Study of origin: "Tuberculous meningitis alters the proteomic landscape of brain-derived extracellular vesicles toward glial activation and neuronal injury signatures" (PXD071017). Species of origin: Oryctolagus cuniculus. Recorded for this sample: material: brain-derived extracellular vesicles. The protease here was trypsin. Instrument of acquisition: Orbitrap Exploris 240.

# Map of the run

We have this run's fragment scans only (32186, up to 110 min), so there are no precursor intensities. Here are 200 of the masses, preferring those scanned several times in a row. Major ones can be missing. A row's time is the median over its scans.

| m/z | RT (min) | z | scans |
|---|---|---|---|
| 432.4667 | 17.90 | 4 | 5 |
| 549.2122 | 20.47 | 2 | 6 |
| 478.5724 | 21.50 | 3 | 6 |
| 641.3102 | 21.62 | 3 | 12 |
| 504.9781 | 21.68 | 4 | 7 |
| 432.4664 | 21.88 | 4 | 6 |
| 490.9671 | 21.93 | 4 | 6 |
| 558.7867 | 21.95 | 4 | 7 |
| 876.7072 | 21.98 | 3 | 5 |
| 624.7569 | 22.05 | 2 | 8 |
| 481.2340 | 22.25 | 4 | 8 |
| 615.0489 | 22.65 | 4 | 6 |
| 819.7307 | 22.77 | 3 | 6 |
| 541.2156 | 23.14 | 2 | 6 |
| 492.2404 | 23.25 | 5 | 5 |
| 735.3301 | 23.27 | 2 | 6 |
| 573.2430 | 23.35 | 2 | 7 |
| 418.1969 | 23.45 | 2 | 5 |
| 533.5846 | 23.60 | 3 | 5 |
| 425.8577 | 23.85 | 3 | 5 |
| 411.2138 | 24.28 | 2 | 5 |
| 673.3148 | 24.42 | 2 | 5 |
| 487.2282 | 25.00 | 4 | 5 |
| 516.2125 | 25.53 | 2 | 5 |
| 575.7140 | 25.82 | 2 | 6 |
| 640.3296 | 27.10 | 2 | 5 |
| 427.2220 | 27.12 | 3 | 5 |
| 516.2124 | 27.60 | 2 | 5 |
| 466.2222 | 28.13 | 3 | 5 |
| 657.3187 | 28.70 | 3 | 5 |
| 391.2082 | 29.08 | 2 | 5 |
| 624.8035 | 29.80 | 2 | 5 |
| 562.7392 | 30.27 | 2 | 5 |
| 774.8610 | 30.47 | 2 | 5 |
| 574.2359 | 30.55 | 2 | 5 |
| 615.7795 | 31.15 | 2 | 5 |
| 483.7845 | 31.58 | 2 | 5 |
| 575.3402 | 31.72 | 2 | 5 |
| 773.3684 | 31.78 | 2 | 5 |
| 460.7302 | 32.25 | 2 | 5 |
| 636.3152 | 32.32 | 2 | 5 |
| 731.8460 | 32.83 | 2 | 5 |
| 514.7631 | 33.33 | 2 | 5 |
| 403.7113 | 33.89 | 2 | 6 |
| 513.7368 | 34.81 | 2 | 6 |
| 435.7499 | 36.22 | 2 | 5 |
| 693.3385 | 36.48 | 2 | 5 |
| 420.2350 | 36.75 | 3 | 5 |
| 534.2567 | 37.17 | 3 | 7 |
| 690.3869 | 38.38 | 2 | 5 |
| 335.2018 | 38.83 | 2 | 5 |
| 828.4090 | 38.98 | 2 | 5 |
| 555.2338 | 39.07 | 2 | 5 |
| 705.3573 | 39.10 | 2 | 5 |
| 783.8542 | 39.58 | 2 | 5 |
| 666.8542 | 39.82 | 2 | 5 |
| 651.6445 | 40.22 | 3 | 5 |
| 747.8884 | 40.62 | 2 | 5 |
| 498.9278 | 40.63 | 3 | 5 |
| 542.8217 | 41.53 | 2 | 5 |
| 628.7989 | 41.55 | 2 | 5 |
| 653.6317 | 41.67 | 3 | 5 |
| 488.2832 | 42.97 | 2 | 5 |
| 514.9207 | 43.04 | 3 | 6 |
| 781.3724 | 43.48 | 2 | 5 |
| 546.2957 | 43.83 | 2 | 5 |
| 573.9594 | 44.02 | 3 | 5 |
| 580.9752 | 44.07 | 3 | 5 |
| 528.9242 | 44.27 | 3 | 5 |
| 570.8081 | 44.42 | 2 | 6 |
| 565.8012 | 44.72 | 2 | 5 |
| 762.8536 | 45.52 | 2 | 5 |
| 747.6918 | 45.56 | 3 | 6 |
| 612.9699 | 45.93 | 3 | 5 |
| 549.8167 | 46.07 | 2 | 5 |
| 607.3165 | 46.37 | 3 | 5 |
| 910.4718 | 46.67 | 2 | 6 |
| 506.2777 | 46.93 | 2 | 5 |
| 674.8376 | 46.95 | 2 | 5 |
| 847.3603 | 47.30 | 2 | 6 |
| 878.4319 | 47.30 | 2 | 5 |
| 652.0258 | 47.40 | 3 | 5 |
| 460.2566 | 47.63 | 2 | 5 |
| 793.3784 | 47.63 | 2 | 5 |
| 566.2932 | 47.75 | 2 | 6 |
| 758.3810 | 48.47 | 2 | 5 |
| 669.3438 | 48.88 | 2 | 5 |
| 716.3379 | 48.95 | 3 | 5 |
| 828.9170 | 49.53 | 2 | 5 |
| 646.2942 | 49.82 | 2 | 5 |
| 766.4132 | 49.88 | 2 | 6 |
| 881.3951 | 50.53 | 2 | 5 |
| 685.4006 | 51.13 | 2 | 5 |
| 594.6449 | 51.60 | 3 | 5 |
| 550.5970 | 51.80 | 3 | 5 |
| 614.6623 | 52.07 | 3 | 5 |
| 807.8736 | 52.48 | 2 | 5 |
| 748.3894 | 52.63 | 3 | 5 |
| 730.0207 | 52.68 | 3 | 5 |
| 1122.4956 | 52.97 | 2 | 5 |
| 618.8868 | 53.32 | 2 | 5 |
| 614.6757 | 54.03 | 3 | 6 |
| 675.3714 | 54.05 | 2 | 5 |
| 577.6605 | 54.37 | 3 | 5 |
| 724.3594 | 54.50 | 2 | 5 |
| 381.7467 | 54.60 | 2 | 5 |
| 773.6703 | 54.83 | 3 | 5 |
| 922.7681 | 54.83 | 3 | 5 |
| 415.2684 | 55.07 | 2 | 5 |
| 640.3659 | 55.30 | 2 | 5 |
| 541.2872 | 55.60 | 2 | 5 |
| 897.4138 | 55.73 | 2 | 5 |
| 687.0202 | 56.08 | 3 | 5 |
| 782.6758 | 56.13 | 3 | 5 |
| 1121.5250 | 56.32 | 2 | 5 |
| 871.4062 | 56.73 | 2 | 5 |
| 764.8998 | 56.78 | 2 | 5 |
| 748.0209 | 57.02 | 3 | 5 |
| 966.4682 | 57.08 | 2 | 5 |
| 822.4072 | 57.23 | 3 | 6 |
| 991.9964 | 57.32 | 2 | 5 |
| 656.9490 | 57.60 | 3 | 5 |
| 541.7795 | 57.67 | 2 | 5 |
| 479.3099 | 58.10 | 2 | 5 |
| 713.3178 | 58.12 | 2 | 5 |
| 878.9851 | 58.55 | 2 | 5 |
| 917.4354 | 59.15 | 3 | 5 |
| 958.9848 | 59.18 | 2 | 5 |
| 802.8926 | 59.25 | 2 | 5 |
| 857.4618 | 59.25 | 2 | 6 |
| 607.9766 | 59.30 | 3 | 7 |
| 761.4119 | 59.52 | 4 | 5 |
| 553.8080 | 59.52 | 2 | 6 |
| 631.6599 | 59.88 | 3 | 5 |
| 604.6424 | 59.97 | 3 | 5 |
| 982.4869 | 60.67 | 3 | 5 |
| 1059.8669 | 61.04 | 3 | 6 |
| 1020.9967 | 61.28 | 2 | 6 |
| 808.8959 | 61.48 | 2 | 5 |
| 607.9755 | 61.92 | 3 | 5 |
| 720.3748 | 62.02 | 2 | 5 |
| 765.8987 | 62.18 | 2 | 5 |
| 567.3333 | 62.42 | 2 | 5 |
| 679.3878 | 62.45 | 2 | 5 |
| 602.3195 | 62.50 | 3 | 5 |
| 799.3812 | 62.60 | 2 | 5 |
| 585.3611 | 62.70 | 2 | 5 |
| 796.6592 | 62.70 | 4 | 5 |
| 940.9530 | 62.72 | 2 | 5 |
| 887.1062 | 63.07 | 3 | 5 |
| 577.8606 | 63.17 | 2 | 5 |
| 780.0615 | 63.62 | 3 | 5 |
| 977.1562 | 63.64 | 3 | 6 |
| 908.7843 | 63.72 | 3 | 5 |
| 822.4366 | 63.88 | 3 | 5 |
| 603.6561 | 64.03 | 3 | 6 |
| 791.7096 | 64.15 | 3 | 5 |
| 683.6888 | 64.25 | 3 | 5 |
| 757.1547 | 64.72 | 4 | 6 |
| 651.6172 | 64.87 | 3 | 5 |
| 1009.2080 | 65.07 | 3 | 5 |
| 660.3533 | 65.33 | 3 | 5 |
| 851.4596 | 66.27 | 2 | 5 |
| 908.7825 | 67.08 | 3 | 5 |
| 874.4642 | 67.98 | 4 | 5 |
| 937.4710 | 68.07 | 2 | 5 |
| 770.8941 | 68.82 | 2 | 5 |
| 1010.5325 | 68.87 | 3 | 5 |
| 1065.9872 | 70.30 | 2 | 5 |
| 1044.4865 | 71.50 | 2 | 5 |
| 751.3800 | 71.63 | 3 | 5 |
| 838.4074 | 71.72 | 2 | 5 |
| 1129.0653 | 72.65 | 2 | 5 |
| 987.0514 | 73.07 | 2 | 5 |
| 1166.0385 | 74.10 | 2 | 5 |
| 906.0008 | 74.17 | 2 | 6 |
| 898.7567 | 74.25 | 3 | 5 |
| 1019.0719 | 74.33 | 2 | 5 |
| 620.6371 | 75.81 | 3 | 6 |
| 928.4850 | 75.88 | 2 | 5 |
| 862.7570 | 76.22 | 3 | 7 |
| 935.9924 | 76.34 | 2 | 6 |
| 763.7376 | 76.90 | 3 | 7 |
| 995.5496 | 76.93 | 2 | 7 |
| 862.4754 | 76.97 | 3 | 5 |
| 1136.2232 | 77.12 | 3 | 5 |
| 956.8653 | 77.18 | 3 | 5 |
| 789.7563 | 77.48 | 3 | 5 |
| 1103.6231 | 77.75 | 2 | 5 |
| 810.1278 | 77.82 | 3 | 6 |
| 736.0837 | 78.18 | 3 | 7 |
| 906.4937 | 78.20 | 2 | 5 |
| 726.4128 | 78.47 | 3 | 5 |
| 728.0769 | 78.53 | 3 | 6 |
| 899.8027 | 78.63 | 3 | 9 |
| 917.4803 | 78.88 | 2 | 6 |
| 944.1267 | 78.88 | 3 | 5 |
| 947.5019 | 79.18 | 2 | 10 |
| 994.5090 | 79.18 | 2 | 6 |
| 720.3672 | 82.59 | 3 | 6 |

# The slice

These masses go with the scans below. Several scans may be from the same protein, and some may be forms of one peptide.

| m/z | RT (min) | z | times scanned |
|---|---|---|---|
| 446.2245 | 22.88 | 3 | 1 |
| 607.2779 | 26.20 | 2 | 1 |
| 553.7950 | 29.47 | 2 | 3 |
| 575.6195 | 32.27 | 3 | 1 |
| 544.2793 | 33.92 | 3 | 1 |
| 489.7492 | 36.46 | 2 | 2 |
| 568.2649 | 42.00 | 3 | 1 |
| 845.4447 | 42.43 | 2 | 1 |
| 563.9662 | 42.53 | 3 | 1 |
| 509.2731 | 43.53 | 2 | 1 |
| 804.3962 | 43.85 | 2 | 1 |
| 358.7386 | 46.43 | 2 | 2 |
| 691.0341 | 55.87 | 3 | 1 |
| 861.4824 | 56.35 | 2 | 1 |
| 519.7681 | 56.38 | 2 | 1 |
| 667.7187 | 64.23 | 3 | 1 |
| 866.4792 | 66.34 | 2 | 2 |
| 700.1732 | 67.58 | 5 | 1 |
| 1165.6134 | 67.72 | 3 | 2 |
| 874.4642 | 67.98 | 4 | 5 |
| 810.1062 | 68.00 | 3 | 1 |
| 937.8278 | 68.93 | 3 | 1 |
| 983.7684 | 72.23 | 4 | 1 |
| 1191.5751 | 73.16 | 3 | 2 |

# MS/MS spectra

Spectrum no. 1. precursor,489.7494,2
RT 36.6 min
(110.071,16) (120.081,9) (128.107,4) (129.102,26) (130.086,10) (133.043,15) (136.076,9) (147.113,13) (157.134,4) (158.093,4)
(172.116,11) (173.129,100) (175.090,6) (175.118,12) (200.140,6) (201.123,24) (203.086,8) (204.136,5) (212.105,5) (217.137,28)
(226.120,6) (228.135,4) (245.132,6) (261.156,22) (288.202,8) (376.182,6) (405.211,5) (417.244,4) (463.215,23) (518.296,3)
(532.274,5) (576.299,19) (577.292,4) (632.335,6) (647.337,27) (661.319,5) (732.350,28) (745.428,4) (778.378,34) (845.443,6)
What it could be:
1. SIMALSDGGK, 0.99
What each peak is: 129.102 (y1-H2O); 130.086 (y1-NH3); 147.113 (y1); 173.129 (a2); 175.090 (int(MA-CO)); 201.123 (b2); 203.086 (int(MA)); 204.136 (y2); 261.156 (y3); 376.182 (y4); 463.215 (y5); 576.299 (y6); 647.337 (y7); 778.378 (y8)
Probably mixed in: MLAEDELR/2 at m/z 488.74, with 175.118 (y1); 245.132 (b2); 288.202 (y2); 417.244 (y3); 532.274 (y4); 661.319 (y5); 732.350 (y6); 845.443 (y7)

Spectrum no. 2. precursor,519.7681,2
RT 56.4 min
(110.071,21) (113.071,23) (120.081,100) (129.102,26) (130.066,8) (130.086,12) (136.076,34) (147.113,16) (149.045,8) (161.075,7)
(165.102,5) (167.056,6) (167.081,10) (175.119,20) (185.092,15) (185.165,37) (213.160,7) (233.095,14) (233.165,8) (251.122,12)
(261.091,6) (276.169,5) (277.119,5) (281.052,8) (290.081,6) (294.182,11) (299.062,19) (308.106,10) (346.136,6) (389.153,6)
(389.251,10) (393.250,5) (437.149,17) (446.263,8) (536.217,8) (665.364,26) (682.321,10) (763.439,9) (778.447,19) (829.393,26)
What it could be:
1. EMLFELTR, 0.99
What each peak is: 120.081 (immonium F); 175.119 (y1); 233.095 (a2); 261.091 (b2); 276.169 (y2); 389.251 (y3); 665.364 (y5); 778.447 (y6)

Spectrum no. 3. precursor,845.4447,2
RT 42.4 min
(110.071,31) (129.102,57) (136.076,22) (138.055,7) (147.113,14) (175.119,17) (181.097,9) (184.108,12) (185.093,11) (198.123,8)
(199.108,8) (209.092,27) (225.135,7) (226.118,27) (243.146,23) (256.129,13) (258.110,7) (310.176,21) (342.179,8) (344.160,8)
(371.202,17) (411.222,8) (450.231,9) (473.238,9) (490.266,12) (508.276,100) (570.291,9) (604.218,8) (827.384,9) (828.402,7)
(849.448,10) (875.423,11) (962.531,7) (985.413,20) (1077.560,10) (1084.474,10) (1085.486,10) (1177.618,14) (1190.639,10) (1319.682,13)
What it could be:
1. NKQELDINNIPTYK, 0.99
What each peak is: 129.102 (y1-H2O); 136.076 (immonium Y); 147.113 (y1); 181.097 (int(PT-H2O)); 199.108 (int(PT)); 225.135 (b2-H2O); 226.118 (b2-NH3); 243.146 (b2); 258.110 (int(QE)); 310.176 (y2); 342.179 (int(INN)); 371.202 (b3); 411.222 (y3); 490.266 (y4-H2O); 508.276 (y4); 849.448 (y7); 962.531 (y8); 1077.560 (y9); 1190.639 (y10); 1319.682 (y11)

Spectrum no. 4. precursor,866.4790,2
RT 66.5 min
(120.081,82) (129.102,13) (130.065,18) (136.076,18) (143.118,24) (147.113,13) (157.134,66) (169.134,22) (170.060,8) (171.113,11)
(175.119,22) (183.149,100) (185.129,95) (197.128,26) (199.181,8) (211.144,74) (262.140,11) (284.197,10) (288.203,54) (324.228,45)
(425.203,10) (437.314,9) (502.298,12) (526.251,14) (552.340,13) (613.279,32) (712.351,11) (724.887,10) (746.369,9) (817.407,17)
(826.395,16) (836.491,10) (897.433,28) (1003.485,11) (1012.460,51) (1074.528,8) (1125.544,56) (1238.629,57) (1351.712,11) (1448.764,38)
What it could be:
1. AIVPILLDANVSTYDK, 0.99
What each peak is: 129.102 (y1-H2O); 136.076 (immonium Y); 147.113 (y1); 157.134 (a2); 169.134 (int(VP-CO)); 183.149 (int(PI-CO)); 185.129 (b2); 197.128 (int(VP)); 211.144 (int(PI)); 262.140 (y2); 284.197 (b3); 324.228 (int(PIL)); 425.203 (y3); 437.314 (int(PILL)); 526.251 (y4); 552.340 (int(PILLD)); 613.279 (y5); 712.351 (y6); 724.887 (y13++); 826.395 (y7); 897.433 (y8); 1012.460 (y9); 1125.544 (y10); 1238.629 (y11); 1351.712 (y12); 1448.764 (y13)

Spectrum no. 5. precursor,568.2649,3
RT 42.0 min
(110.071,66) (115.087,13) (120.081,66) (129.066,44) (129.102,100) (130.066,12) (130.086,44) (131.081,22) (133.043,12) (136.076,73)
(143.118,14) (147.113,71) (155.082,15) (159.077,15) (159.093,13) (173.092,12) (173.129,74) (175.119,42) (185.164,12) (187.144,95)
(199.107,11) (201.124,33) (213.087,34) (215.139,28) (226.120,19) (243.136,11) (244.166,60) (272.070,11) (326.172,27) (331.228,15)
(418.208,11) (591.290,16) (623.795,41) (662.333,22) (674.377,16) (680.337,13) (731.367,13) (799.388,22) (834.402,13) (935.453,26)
What it could be:
1. EC[Carbamidomethyl]TLETAVHASGWNK, 0.90
What each peak is: 110.071 (immonium H); 129.102 (y1-H2O); 130.086 (y1-NH3); 131.081 (y2++); 133.043 (immonium C(cam)); 147.113 (y1); 159.093 (immonium W); 272.070 (b2-H2O); 591.290 (y5); 662.333 (y6); 799.388 (y7)

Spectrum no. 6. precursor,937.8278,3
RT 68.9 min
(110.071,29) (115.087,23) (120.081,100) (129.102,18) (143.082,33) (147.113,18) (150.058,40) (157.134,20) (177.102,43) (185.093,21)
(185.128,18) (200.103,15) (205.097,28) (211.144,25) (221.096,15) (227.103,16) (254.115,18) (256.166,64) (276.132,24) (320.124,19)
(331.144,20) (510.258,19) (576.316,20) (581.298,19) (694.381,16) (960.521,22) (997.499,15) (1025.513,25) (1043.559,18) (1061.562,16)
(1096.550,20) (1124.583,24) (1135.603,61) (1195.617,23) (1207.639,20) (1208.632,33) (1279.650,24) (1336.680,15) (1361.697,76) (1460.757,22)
What it could be: unknown

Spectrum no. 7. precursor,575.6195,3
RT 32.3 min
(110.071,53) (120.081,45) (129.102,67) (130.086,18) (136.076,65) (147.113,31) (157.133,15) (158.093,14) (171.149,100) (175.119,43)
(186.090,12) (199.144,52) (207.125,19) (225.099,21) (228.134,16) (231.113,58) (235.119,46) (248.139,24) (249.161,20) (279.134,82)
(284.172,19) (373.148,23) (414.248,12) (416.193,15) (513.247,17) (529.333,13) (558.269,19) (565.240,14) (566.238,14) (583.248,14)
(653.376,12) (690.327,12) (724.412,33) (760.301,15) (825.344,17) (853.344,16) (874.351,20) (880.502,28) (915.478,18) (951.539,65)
What it could be:
1. SHSSPSLNPDSSPITAK, 0.90
What each peak is: 110.071 (immonium H); 129.102 (y1-H2O); 130.086 (y1-NH3); 147.113 (y1); 225.099 (b2); 529.333 (y5); 565.240 (b6-H2O); 583.248 (b6); 915.478 (y9)
Probably mixed in: VVAGVANALAHK/2 at m/z 575.34, with 199.144 (b2); 284.172 (y2); 653.376 (y6); 724.412 (y7); 880.502 (y9); 951.539 (y10)

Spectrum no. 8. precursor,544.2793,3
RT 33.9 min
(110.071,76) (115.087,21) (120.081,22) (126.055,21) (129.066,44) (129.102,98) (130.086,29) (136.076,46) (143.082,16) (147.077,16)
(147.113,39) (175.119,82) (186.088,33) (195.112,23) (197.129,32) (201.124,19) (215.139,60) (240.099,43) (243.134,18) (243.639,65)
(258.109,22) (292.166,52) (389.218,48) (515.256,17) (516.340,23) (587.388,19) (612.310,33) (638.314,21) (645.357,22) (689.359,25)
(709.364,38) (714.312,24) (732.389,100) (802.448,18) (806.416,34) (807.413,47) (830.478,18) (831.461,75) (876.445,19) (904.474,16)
What it could be:
1. ELLSNDENEAAGLKK, 0.90
What each peak is: 129.102 (y1-H2O); 130.086 (y1-NH3); 147.113 (y1); 215.139 (a2); 243.134 (b2); 587.388 (y6); 638.314 (y12++); 830.478 (y8)

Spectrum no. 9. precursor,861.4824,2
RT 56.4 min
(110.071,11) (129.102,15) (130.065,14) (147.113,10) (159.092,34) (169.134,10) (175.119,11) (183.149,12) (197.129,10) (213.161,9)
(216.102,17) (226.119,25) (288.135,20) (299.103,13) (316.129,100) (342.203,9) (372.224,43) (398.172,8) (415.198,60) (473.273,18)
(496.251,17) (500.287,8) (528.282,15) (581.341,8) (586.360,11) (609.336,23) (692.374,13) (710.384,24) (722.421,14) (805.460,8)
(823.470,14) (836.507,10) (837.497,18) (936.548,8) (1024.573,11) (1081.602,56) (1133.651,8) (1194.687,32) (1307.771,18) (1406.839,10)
What it could be:
1. WEVLIGSTHILTPQK, 0.99
What each peak is: 110.071 (immonium H); 129.102 (y1-H2O); 147.113 (y1); 159.092 (immonium W); 213.161 (int(VL)); 226.119 (int(PQ)); 288.135 (a2); 316.129 (b2); 342.203 (int(EVL)); 372.224 (y3); 415.198 (b3); 473.273 (y4); 500.287 (a4); 528.282 (b4); 586.360 (y5); 836.507 (y7); 1024.573 (y9); 1081.602 (y10); 1194.687 (y11); 1307.771 (y12); 1406.839 (y13)

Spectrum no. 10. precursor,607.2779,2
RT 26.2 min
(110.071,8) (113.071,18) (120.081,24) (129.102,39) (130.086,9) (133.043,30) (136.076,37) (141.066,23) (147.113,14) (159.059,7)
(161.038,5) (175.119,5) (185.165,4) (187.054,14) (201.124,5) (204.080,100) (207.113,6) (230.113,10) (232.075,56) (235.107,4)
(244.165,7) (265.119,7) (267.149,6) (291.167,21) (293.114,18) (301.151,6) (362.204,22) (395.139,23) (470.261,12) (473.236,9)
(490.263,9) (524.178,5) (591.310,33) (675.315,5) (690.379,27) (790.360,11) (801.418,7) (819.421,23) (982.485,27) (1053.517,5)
What it could be:
1. C[Carbamidomethyl]AYEVTQASGK, 0.99
What each peak is: 129.102 (y1-H2O); 130.086 (y1-NH3); 133.043 (a1); 136.076 (immonium Y); 147.113 (y1); 201.124 (int(VT)); 204.080 (a2); 207.113 (int(AY-CO)); 230.113 (int(TQ)); 232.075 (b2); 235.107 (int(AY)); 265.119 (int(YE-CO)); 291.167 (y3); 293.114 (int(YE)); 301.151 (int(TQA)); 362.204 (y4); 395.139 (b3); 473.236 (y5-NH3); 490.263 (y5); 524.178 (b4); 591.310 (y6); 690.379 (y7); 801.418 (y8-H2O); 819.421 (y8); 982.485 (y9); 1053.517 (y10)

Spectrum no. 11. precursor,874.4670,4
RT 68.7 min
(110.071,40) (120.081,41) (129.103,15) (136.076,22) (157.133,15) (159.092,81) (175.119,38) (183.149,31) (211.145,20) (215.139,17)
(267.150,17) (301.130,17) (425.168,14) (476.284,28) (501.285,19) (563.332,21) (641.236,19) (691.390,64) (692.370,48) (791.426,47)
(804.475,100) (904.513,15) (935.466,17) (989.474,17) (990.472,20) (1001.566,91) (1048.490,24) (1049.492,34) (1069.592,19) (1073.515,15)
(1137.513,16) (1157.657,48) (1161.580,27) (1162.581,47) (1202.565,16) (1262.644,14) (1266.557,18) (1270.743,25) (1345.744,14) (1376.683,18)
What it could be:
1. LIQHAQIPPDDSEIITNMAHLGVPIVTDSTLR, 0.90
What each peak is: 110.071 (immonium H); 175.119 (y1); 183.149 (int(IP-CO)); 211.145 (int(IP)); 215.139 (int(IT)); 425.168 (int(PPDD)); 476.284 (y4); 501.285 (y9++); 563.332 (b5); 691.390 (b6); 791.426 (y7); 804.475 (b7); 904.513 (y8); 1001.566 (y9); 1157.657 (y11); 1270.743 (y12)

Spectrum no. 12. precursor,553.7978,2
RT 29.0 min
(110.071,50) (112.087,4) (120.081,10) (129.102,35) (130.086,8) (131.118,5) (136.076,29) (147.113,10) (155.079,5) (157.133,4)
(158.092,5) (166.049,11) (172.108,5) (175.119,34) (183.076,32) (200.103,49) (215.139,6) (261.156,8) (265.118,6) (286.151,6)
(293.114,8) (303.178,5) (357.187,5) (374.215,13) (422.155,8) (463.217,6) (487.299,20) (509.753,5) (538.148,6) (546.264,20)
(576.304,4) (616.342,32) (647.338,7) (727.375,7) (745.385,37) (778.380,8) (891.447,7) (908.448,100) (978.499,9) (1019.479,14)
Relative to scan 1, the neutral mass is about 128.10 Da heavier. Shared peaks include that scan's y1, y3, y5, y6, y7 and y8.
What it could be:
1. KSIMALSDGGK, 0.90
What each peak is: 129.102 (y1-H2O); 130.086 (y1-NH3); 147.113 (y1); 261.156 (y3); 463.217 (y5); 576.304 (y6); 647.338 (y7); 778.380 (y8); 891.447 (y9); 978.499 (y10)

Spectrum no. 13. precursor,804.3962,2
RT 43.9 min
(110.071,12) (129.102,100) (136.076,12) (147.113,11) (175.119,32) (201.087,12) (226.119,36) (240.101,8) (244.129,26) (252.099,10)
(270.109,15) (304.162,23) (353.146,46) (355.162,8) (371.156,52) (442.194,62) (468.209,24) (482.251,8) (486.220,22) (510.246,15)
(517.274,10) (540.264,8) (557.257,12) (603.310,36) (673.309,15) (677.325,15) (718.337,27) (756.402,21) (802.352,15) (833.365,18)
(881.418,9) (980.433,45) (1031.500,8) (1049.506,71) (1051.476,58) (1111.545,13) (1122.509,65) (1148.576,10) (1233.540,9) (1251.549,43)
What it could be:
1. [Acetyl]-ASSTAVPAGFHYETK, 0.90
What each peak is: 110.071 (immonium H); 129.102 (y1-H2O); 136.076 (immonium Y); 147.113 (y1); 201.087 (b2); 226.119 (int(PAG)); 270.109 (b3-H2O); 371.156 (b4-H2O); 442.194 (b5-H2O); 510.246 (int(PAGFH)); 540.264 (y4); 673.309 (int(PAGFHY)); 677.325 (y5); 881.418 (y7); 1031.500 (y9-H2O); 1049.506 (y9); 1148.576 (y10)

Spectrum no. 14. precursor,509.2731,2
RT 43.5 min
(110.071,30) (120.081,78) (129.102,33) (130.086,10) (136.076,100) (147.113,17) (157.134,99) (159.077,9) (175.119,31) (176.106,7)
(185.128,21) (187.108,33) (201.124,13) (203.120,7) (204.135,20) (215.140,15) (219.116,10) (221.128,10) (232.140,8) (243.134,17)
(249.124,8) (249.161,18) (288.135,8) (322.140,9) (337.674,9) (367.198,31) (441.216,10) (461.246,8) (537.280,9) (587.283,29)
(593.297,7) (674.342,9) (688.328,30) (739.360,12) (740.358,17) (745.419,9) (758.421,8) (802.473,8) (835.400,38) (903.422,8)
What it could be: unassigned

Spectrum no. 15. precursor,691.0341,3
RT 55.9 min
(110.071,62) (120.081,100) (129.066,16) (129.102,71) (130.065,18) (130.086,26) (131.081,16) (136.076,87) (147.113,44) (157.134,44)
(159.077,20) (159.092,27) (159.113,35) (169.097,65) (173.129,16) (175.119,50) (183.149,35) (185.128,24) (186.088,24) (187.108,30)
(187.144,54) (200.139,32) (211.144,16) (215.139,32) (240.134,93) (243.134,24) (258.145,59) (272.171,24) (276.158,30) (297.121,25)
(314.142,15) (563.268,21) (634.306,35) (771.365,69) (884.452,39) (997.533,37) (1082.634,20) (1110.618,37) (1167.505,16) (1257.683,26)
What it could be: no reliable match
Seems to contain ions of: VSALEGQQFLLIHATADEK/3 at m/z 690.70, with 147.113 (y1); 187.108 (b2); 258.145 (b3); 563.268 (y5); 634.306 (y6); 771.365 (y7); 884.452 (y8); 997.533 (y9); 1110.618 (y10); 1257.683 (y11)

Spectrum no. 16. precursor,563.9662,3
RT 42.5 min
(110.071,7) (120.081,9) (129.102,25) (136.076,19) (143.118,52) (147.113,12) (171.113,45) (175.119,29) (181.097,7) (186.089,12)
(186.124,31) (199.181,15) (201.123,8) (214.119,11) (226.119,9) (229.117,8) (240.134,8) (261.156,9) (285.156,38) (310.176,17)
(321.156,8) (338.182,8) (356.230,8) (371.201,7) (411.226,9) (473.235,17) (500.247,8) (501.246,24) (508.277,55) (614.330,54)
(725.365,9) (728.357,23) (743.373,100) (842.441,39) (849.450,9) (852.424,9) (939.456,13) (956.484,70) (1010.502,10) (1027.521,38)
The same neutral mass as scan 3, in a different charge state and at about the same time. The peaks in common include scan 3's b3, y1, y2, y3, y4 and y7.
What it could be:
1. NKQELDINNIPTYK, 0.99
What each peak is: 129.102 (y1-H2O); 136.076 (immonium Y); 147.113 (y1); 226.119 (b2-NH3); 310.176 (y2); 371.201 (b3); 411.226 (y3); 500.247 (b4); 508.277 (y4); 728.357 (b6); 849.450 (y7)
Probably mixed in: VANVELYYR/2 at m/z 563.80, with 171.113 (b2); 175.119 (y1); 285.156 (b3); 338.182 (y2); 501.246 (y3); 614.330 (y4); 743.373 (y5); 842.441 (y6); 956.484 (y7); 1027.521 (y8)

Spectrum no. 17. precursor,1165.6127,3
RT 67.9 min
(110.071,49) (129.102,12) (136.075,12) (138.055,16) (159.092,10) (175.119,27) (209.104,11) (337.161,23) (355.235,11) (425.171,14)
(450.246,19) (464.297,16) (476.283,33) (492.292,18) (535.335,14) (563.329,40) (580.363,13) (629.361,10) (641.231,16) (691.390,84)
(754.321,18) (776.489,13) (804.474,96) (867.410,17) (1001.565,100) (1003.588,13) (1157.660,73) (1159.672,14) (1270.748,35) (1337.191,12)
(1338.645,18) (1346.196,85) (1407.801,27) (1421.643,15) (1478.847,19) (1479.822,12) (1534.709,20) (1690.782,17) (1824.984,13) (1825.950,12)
The same neutral mass as scan 11, at another charge. Recurring here: scan 11's b5, b6, b7, y1, y4, y9, y11 and y12.
What it could be:
1. LIQHAQIPPDDSEIITNMAHLGVPIVTDSTLR, 0.90
What each peak is: 110.071 (immonium H); 175.119 (y1); 209.104 (int(HA)); 337.161 (int(QHA)); 355.235 (b3); 425.171 (int(PPDD)); 450.246 (int(IQHA)); 464.297 (a4); 476.283 (y4); 492.292 (b4); 535.335 (a5); 563.329 (b5); 691.390 (b6); 804.474 (b7); 1001.565 (y9); 1157.660 (y11); 1270.748 (y12); 1337.191 (y25-H2O++); 1346.196 (y25++); 1407.801 (y13); 1478.847 (y14); 1824.984 (y17)

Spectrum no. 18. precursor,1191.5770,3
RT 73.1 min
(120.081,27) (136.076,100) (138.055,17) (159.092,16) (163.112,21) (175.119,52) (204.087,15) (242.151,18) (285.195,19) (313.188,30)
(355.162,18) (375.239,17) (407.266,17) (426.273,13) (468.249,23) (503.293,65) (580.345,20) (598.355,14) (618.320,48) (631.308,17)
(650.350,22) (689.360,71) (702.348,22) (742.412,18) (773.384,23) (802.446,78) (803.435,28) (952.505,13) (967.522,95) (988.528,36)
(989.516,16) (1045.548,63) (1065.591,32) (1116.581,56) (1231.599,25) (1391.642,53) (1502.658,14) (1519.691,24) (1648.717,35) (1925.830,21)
What it could be: unidentified

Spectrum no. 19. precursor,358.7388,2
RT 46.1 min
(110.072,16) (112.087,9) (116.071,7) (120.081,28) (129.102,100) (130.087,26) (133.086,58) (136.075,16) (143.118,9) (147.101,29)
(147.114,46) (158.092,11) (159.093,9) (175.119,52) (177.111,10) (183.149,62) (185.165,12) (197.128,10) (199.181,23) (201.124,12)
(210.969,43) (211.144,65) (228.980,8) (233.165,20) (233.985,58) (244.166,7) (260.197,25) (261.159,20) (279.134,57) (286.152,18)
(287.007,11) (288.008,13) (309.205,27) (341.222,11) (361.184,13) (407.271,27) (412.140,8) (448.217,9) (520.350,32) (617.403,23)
What it could be: not identified

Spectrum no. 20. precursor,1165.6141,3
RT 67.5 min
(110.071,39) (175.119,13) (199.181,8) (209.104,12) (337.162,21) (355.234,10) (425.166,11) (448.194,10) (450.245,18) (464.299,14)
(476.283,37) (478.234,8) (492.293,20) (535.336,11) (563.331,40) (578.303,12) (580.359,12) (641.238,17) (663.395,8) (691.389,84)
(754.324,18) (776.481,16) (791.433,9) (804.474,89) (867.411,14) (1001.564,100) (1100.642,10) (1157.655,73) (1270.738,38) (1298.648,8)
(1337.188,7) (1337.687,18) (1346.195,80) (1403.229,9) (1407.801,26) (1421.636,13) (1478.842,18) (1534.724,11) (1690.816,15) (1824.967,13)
Same precursor as scan 17 and at about the same time. Shared peaks include scan 17's y4, y9, y11, y12, y13, y14, y17 and y25++.
What it could be:
1. LIQHAQIPPDDSEIITNMAHLGVPIVTDSTLR, 0.90
What each peak is: 110.071 (immonium H); 175.119 (y1); 199.181 (a2); 209.104 (int(HA)); 337.162 (int(QHA)); 355.234 (b3); 425.166 (int(PPDD)); 450.245 (int(IQHA)); 464.299 (a4); 476.283 (y4); 492.293 (b4); 535.336 (a5); 563.331 (b5); 641.238 (int(PPDDSE)); 663.395 (a6); 691.389 (b6); 776.481 (a7); 791.433 (y7); 804.474 (b7); 1001.564 (y9); 1100.642 (y10); 1157.655 (y11); 1270.738 (y12); 1298.648 (b12-NH3); 1337.188 (y25-H2O++); 1337.687 (y25-NH3++); 1346.195 (y25++); 1407.801 (y13); 1478.842 (y14); 1824.967 (y17)

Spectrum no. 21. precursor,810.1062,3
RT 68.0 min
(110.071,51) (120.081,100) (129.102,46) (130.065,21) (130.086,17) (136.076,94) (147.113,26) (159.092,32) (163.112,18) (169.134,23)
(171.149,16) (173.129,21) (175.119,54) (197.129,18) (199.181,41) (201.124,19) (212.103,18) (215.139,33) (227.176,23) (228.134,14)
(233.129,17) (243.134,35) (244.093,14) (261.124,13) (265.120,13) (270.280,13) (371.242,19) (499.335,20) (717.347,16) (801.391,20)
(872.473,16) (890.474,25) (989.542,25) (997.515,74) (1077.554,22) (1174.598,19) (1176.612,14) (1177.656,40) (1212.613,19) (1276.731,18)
What it could be:
1. EPLHTALQVLLSQPVTYQAYR isolated at M+1, 0.90
What each peak is: 110.071 (immonium H); 136.076 (immonium Y); 175.119 (y1); 801.391 (y6); 890.474 (b8); 989.542 (b9); 997.515 (y8); 1212.613 (y10)

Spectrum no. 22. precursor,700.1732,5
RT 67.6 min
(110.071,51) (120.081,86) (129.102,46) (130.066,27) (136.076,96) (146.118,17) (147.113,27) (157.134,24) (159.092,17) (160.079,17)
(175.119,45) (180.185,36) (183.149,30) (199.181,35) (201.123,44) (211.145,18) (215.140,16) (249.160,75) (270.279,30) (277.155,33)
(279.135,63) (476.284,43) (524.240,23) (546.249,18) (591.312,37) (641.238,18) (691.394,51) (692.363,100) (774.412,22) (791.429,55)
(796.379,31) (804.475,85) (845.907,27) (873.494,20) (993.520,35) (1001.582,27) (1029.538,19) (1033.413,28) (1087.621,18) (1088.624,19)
What it could be:
1. LIQHAQIPPDDSEIITNMAHLGVPIVTDSTLR isolated at M+2, 0.85
What each peak is: 110.071 (immonium H); 175.119 (y1); 199.181 (a2); 476.284 (y4); 591.312 (y5); 691.394 (b6); 692.363 (y6); 774.412 (y7-NH3); 791.429 (y7); 804.475 (b7); 1001.582 (y9)

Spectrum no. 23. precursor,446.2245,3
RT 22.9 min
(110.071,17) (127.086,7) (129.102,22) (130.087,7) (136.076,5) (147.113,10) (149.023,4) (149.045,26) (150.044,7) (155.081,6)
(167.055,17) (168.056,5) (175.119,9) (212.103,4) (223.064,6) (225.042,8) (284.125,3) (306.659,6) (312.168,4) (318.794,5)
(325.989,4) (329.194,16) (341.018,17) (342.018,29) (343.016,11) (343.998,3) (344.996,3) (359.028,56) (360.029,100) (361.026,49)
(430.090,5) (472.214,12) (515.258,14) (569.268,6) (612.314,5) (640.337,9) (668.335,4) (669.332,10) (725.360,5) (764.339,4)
What it could be:
1. ERGEPVGPGEPGR, 0.99
What each peak is: 175.119 (y1); 306.659 (y6++); 312.168 (y3-NH3); 329.194 (y3); 472.214 (b4); 515.258 (y5); 569.268 (b5); 612.314 (y6); 668.335 (b6); 669.332 (y7); 725.360 (b7)

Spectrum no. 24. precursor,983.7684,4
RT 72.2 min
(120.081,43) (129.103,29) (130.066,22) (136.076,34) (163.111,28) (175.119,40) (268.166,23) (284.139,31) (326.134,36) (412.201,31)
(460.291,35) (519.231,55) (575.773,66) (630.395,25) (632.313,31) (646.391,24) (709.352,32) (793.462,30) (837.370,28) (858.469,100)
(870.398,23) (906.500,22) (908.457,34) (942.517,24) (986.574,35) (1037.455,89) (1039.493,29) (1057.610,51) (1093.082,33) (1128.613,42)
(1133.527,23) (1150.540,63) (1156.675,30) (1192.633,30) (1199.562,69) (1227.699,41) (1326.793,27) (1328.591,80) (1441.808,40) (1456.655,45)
What it could be:
1. QVHDEEVAELLATLQASSQAAAEVDVAVAKPDLSSALR, 0.90
What each peak is: 175.119 (y1); 519.231 (b9++); 575.773 (b10++); 632.313 (b11++); 646.391 (y6); 709.352 (b13-H2O++); 837.370 (b7); 858.469 (y8); 906.500 (y18++); 986.574 (y9); 1037.455 (b9); 1057.610 (y10); 1093.082 (y22++); 1128.613 (y23++); 1133.527 (b10-NH3); 1150.540 (b10); 1156.675 (y11); 1192.633 (y24++); 1227.699 (y12); 1326.793 (y13); 1441.808 (y14)

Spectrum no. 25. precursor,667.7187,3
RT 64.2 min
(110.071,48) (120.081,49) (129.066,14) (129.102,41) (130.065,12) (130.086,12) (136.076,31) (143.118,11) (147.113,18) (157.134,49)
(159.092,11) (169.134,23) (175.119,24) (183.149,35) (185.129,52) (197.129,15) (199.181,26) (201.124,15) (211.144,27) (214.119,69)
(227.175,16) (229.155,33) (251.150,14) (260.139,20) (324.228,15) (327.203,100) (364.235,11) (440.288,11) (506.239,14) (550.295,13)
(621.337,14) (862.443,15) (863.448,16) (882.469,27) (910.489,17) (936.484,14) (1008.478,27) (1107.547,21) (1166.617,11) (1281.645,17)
Compared with scan 4, this peptide measures about 269.19 Da heavier. Shared peaks include scan 4's b2. Moved by the same mass: that scan's y5 to 882.469 (y7 here), y8 to 1166.617 (y10 here), y9 to 1281.645 (y11 here).
What it could be:
1. AIVPILLDANVSTYDKIR, 0.90
What each peak is: 136.076 (immonium Y); 157.134 (a2); 175.119 (y1); 185.129 (b2); 324.228 (int(PIL)); 882.469 (y7); 1166.617 (y10); 1281.645 (y11)

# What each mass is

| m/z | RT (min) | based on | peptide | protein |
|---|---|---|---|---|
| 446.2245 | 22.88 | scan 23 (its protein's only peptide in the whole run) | ERGEPVGPGEPGR | DNPH1 (rests on one peptide) |
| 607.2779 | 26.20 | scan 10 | C[Carbamidomethyl]AYEVTQASGK | STXBP1 |
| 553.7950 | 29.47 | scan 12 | KSIMALSDGGK | CALB1 |
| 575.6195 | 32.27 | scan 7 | SHSSPSLNPDSSPITAK | PSD3 |
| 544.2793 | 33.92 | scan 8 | ELLSNDENEAAGLKK | PSD3 |
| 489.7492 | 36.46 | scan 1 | SIMALSDGGK | CALB1 |
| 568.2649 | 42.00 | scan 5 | EC[Carbamidomethyl]TLETAVHASGWNK | BCL2L13 |
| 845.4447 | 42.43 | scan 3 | NKQELDINNIPTYK | CALB1 |
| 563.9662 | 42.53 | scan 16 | NKQELDINNIPTYK | CALB1 |
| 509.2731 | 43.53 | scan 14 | unknown | - |
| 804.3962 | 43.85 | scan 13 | [Acetyl]-ASSTAVPAGFHYETK | BCL2L13 |
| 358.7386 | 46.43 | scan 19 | unknown | - |
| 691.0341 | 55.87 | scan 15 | unknown | - |
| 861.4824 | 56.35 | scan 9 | WEVLIGSTHILTPQK | a variant or close relative of STXBP1 |
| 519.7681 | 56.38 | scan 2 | EMLFELTR | BCL2L13 |
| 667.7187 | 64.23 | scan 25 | AIVPILLDANVSTYDKIR | STXBP1 |
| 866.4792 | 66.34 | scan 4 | AIVPILLDANVSTYDK | STXBP1 |
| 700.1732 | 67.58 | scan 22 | LIQHAQIPPDDSEIITNMAHLGVPIVTDSTLR isolated at M+2 | STXBP1 |
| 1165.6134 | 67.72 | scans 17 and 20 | LIQHAQIPPDDSEIITNMAHLGVPIVTDSTLR | STXBP1 |
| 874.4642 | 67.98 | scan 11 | LIQHAQIPPDDSEIITNMAHLGVPIVTDSTLR | STXBP1 |
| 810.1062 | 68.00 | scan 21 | EPLHTALQVLLSQPVTYQAYR isolated at M+1 | BCL2L13 |
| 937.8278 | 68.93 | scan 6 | unknown | - |
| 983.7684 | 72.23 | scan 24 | QVHDEEVAELLATLQASSQAAAEVDVAVAKPDLSSALR | INA |
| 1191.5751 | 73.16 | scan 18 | unknown | - |

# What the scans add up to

- Scans 1, 3, 12 and 16: 3 peptides of Calbindin (CALB1, Q95MF4). These scans cover residues 222-246 of its 261 residues.
- Scans 2, 5, 13 and 21: 4 peptides of BCL2 like 13 (BCL2L13, G1TB74). These scans cover residues 2-16, 116-151 and 161-168 of its 465 residues.
- Scans 4, 9, 10, 11, 17, 20, 22 and 25: 5 peptides of Syntaxin-binding protein 1 (STXBP1, G1TMP7) or of its close relatives.
- Scans 7 and 8: 2 peptides of Pleckstrin and Sec7 domain containing 3 (PSD3, A0A5F9CTN6). These scans cover residues 980-1011 of its 1034 residues.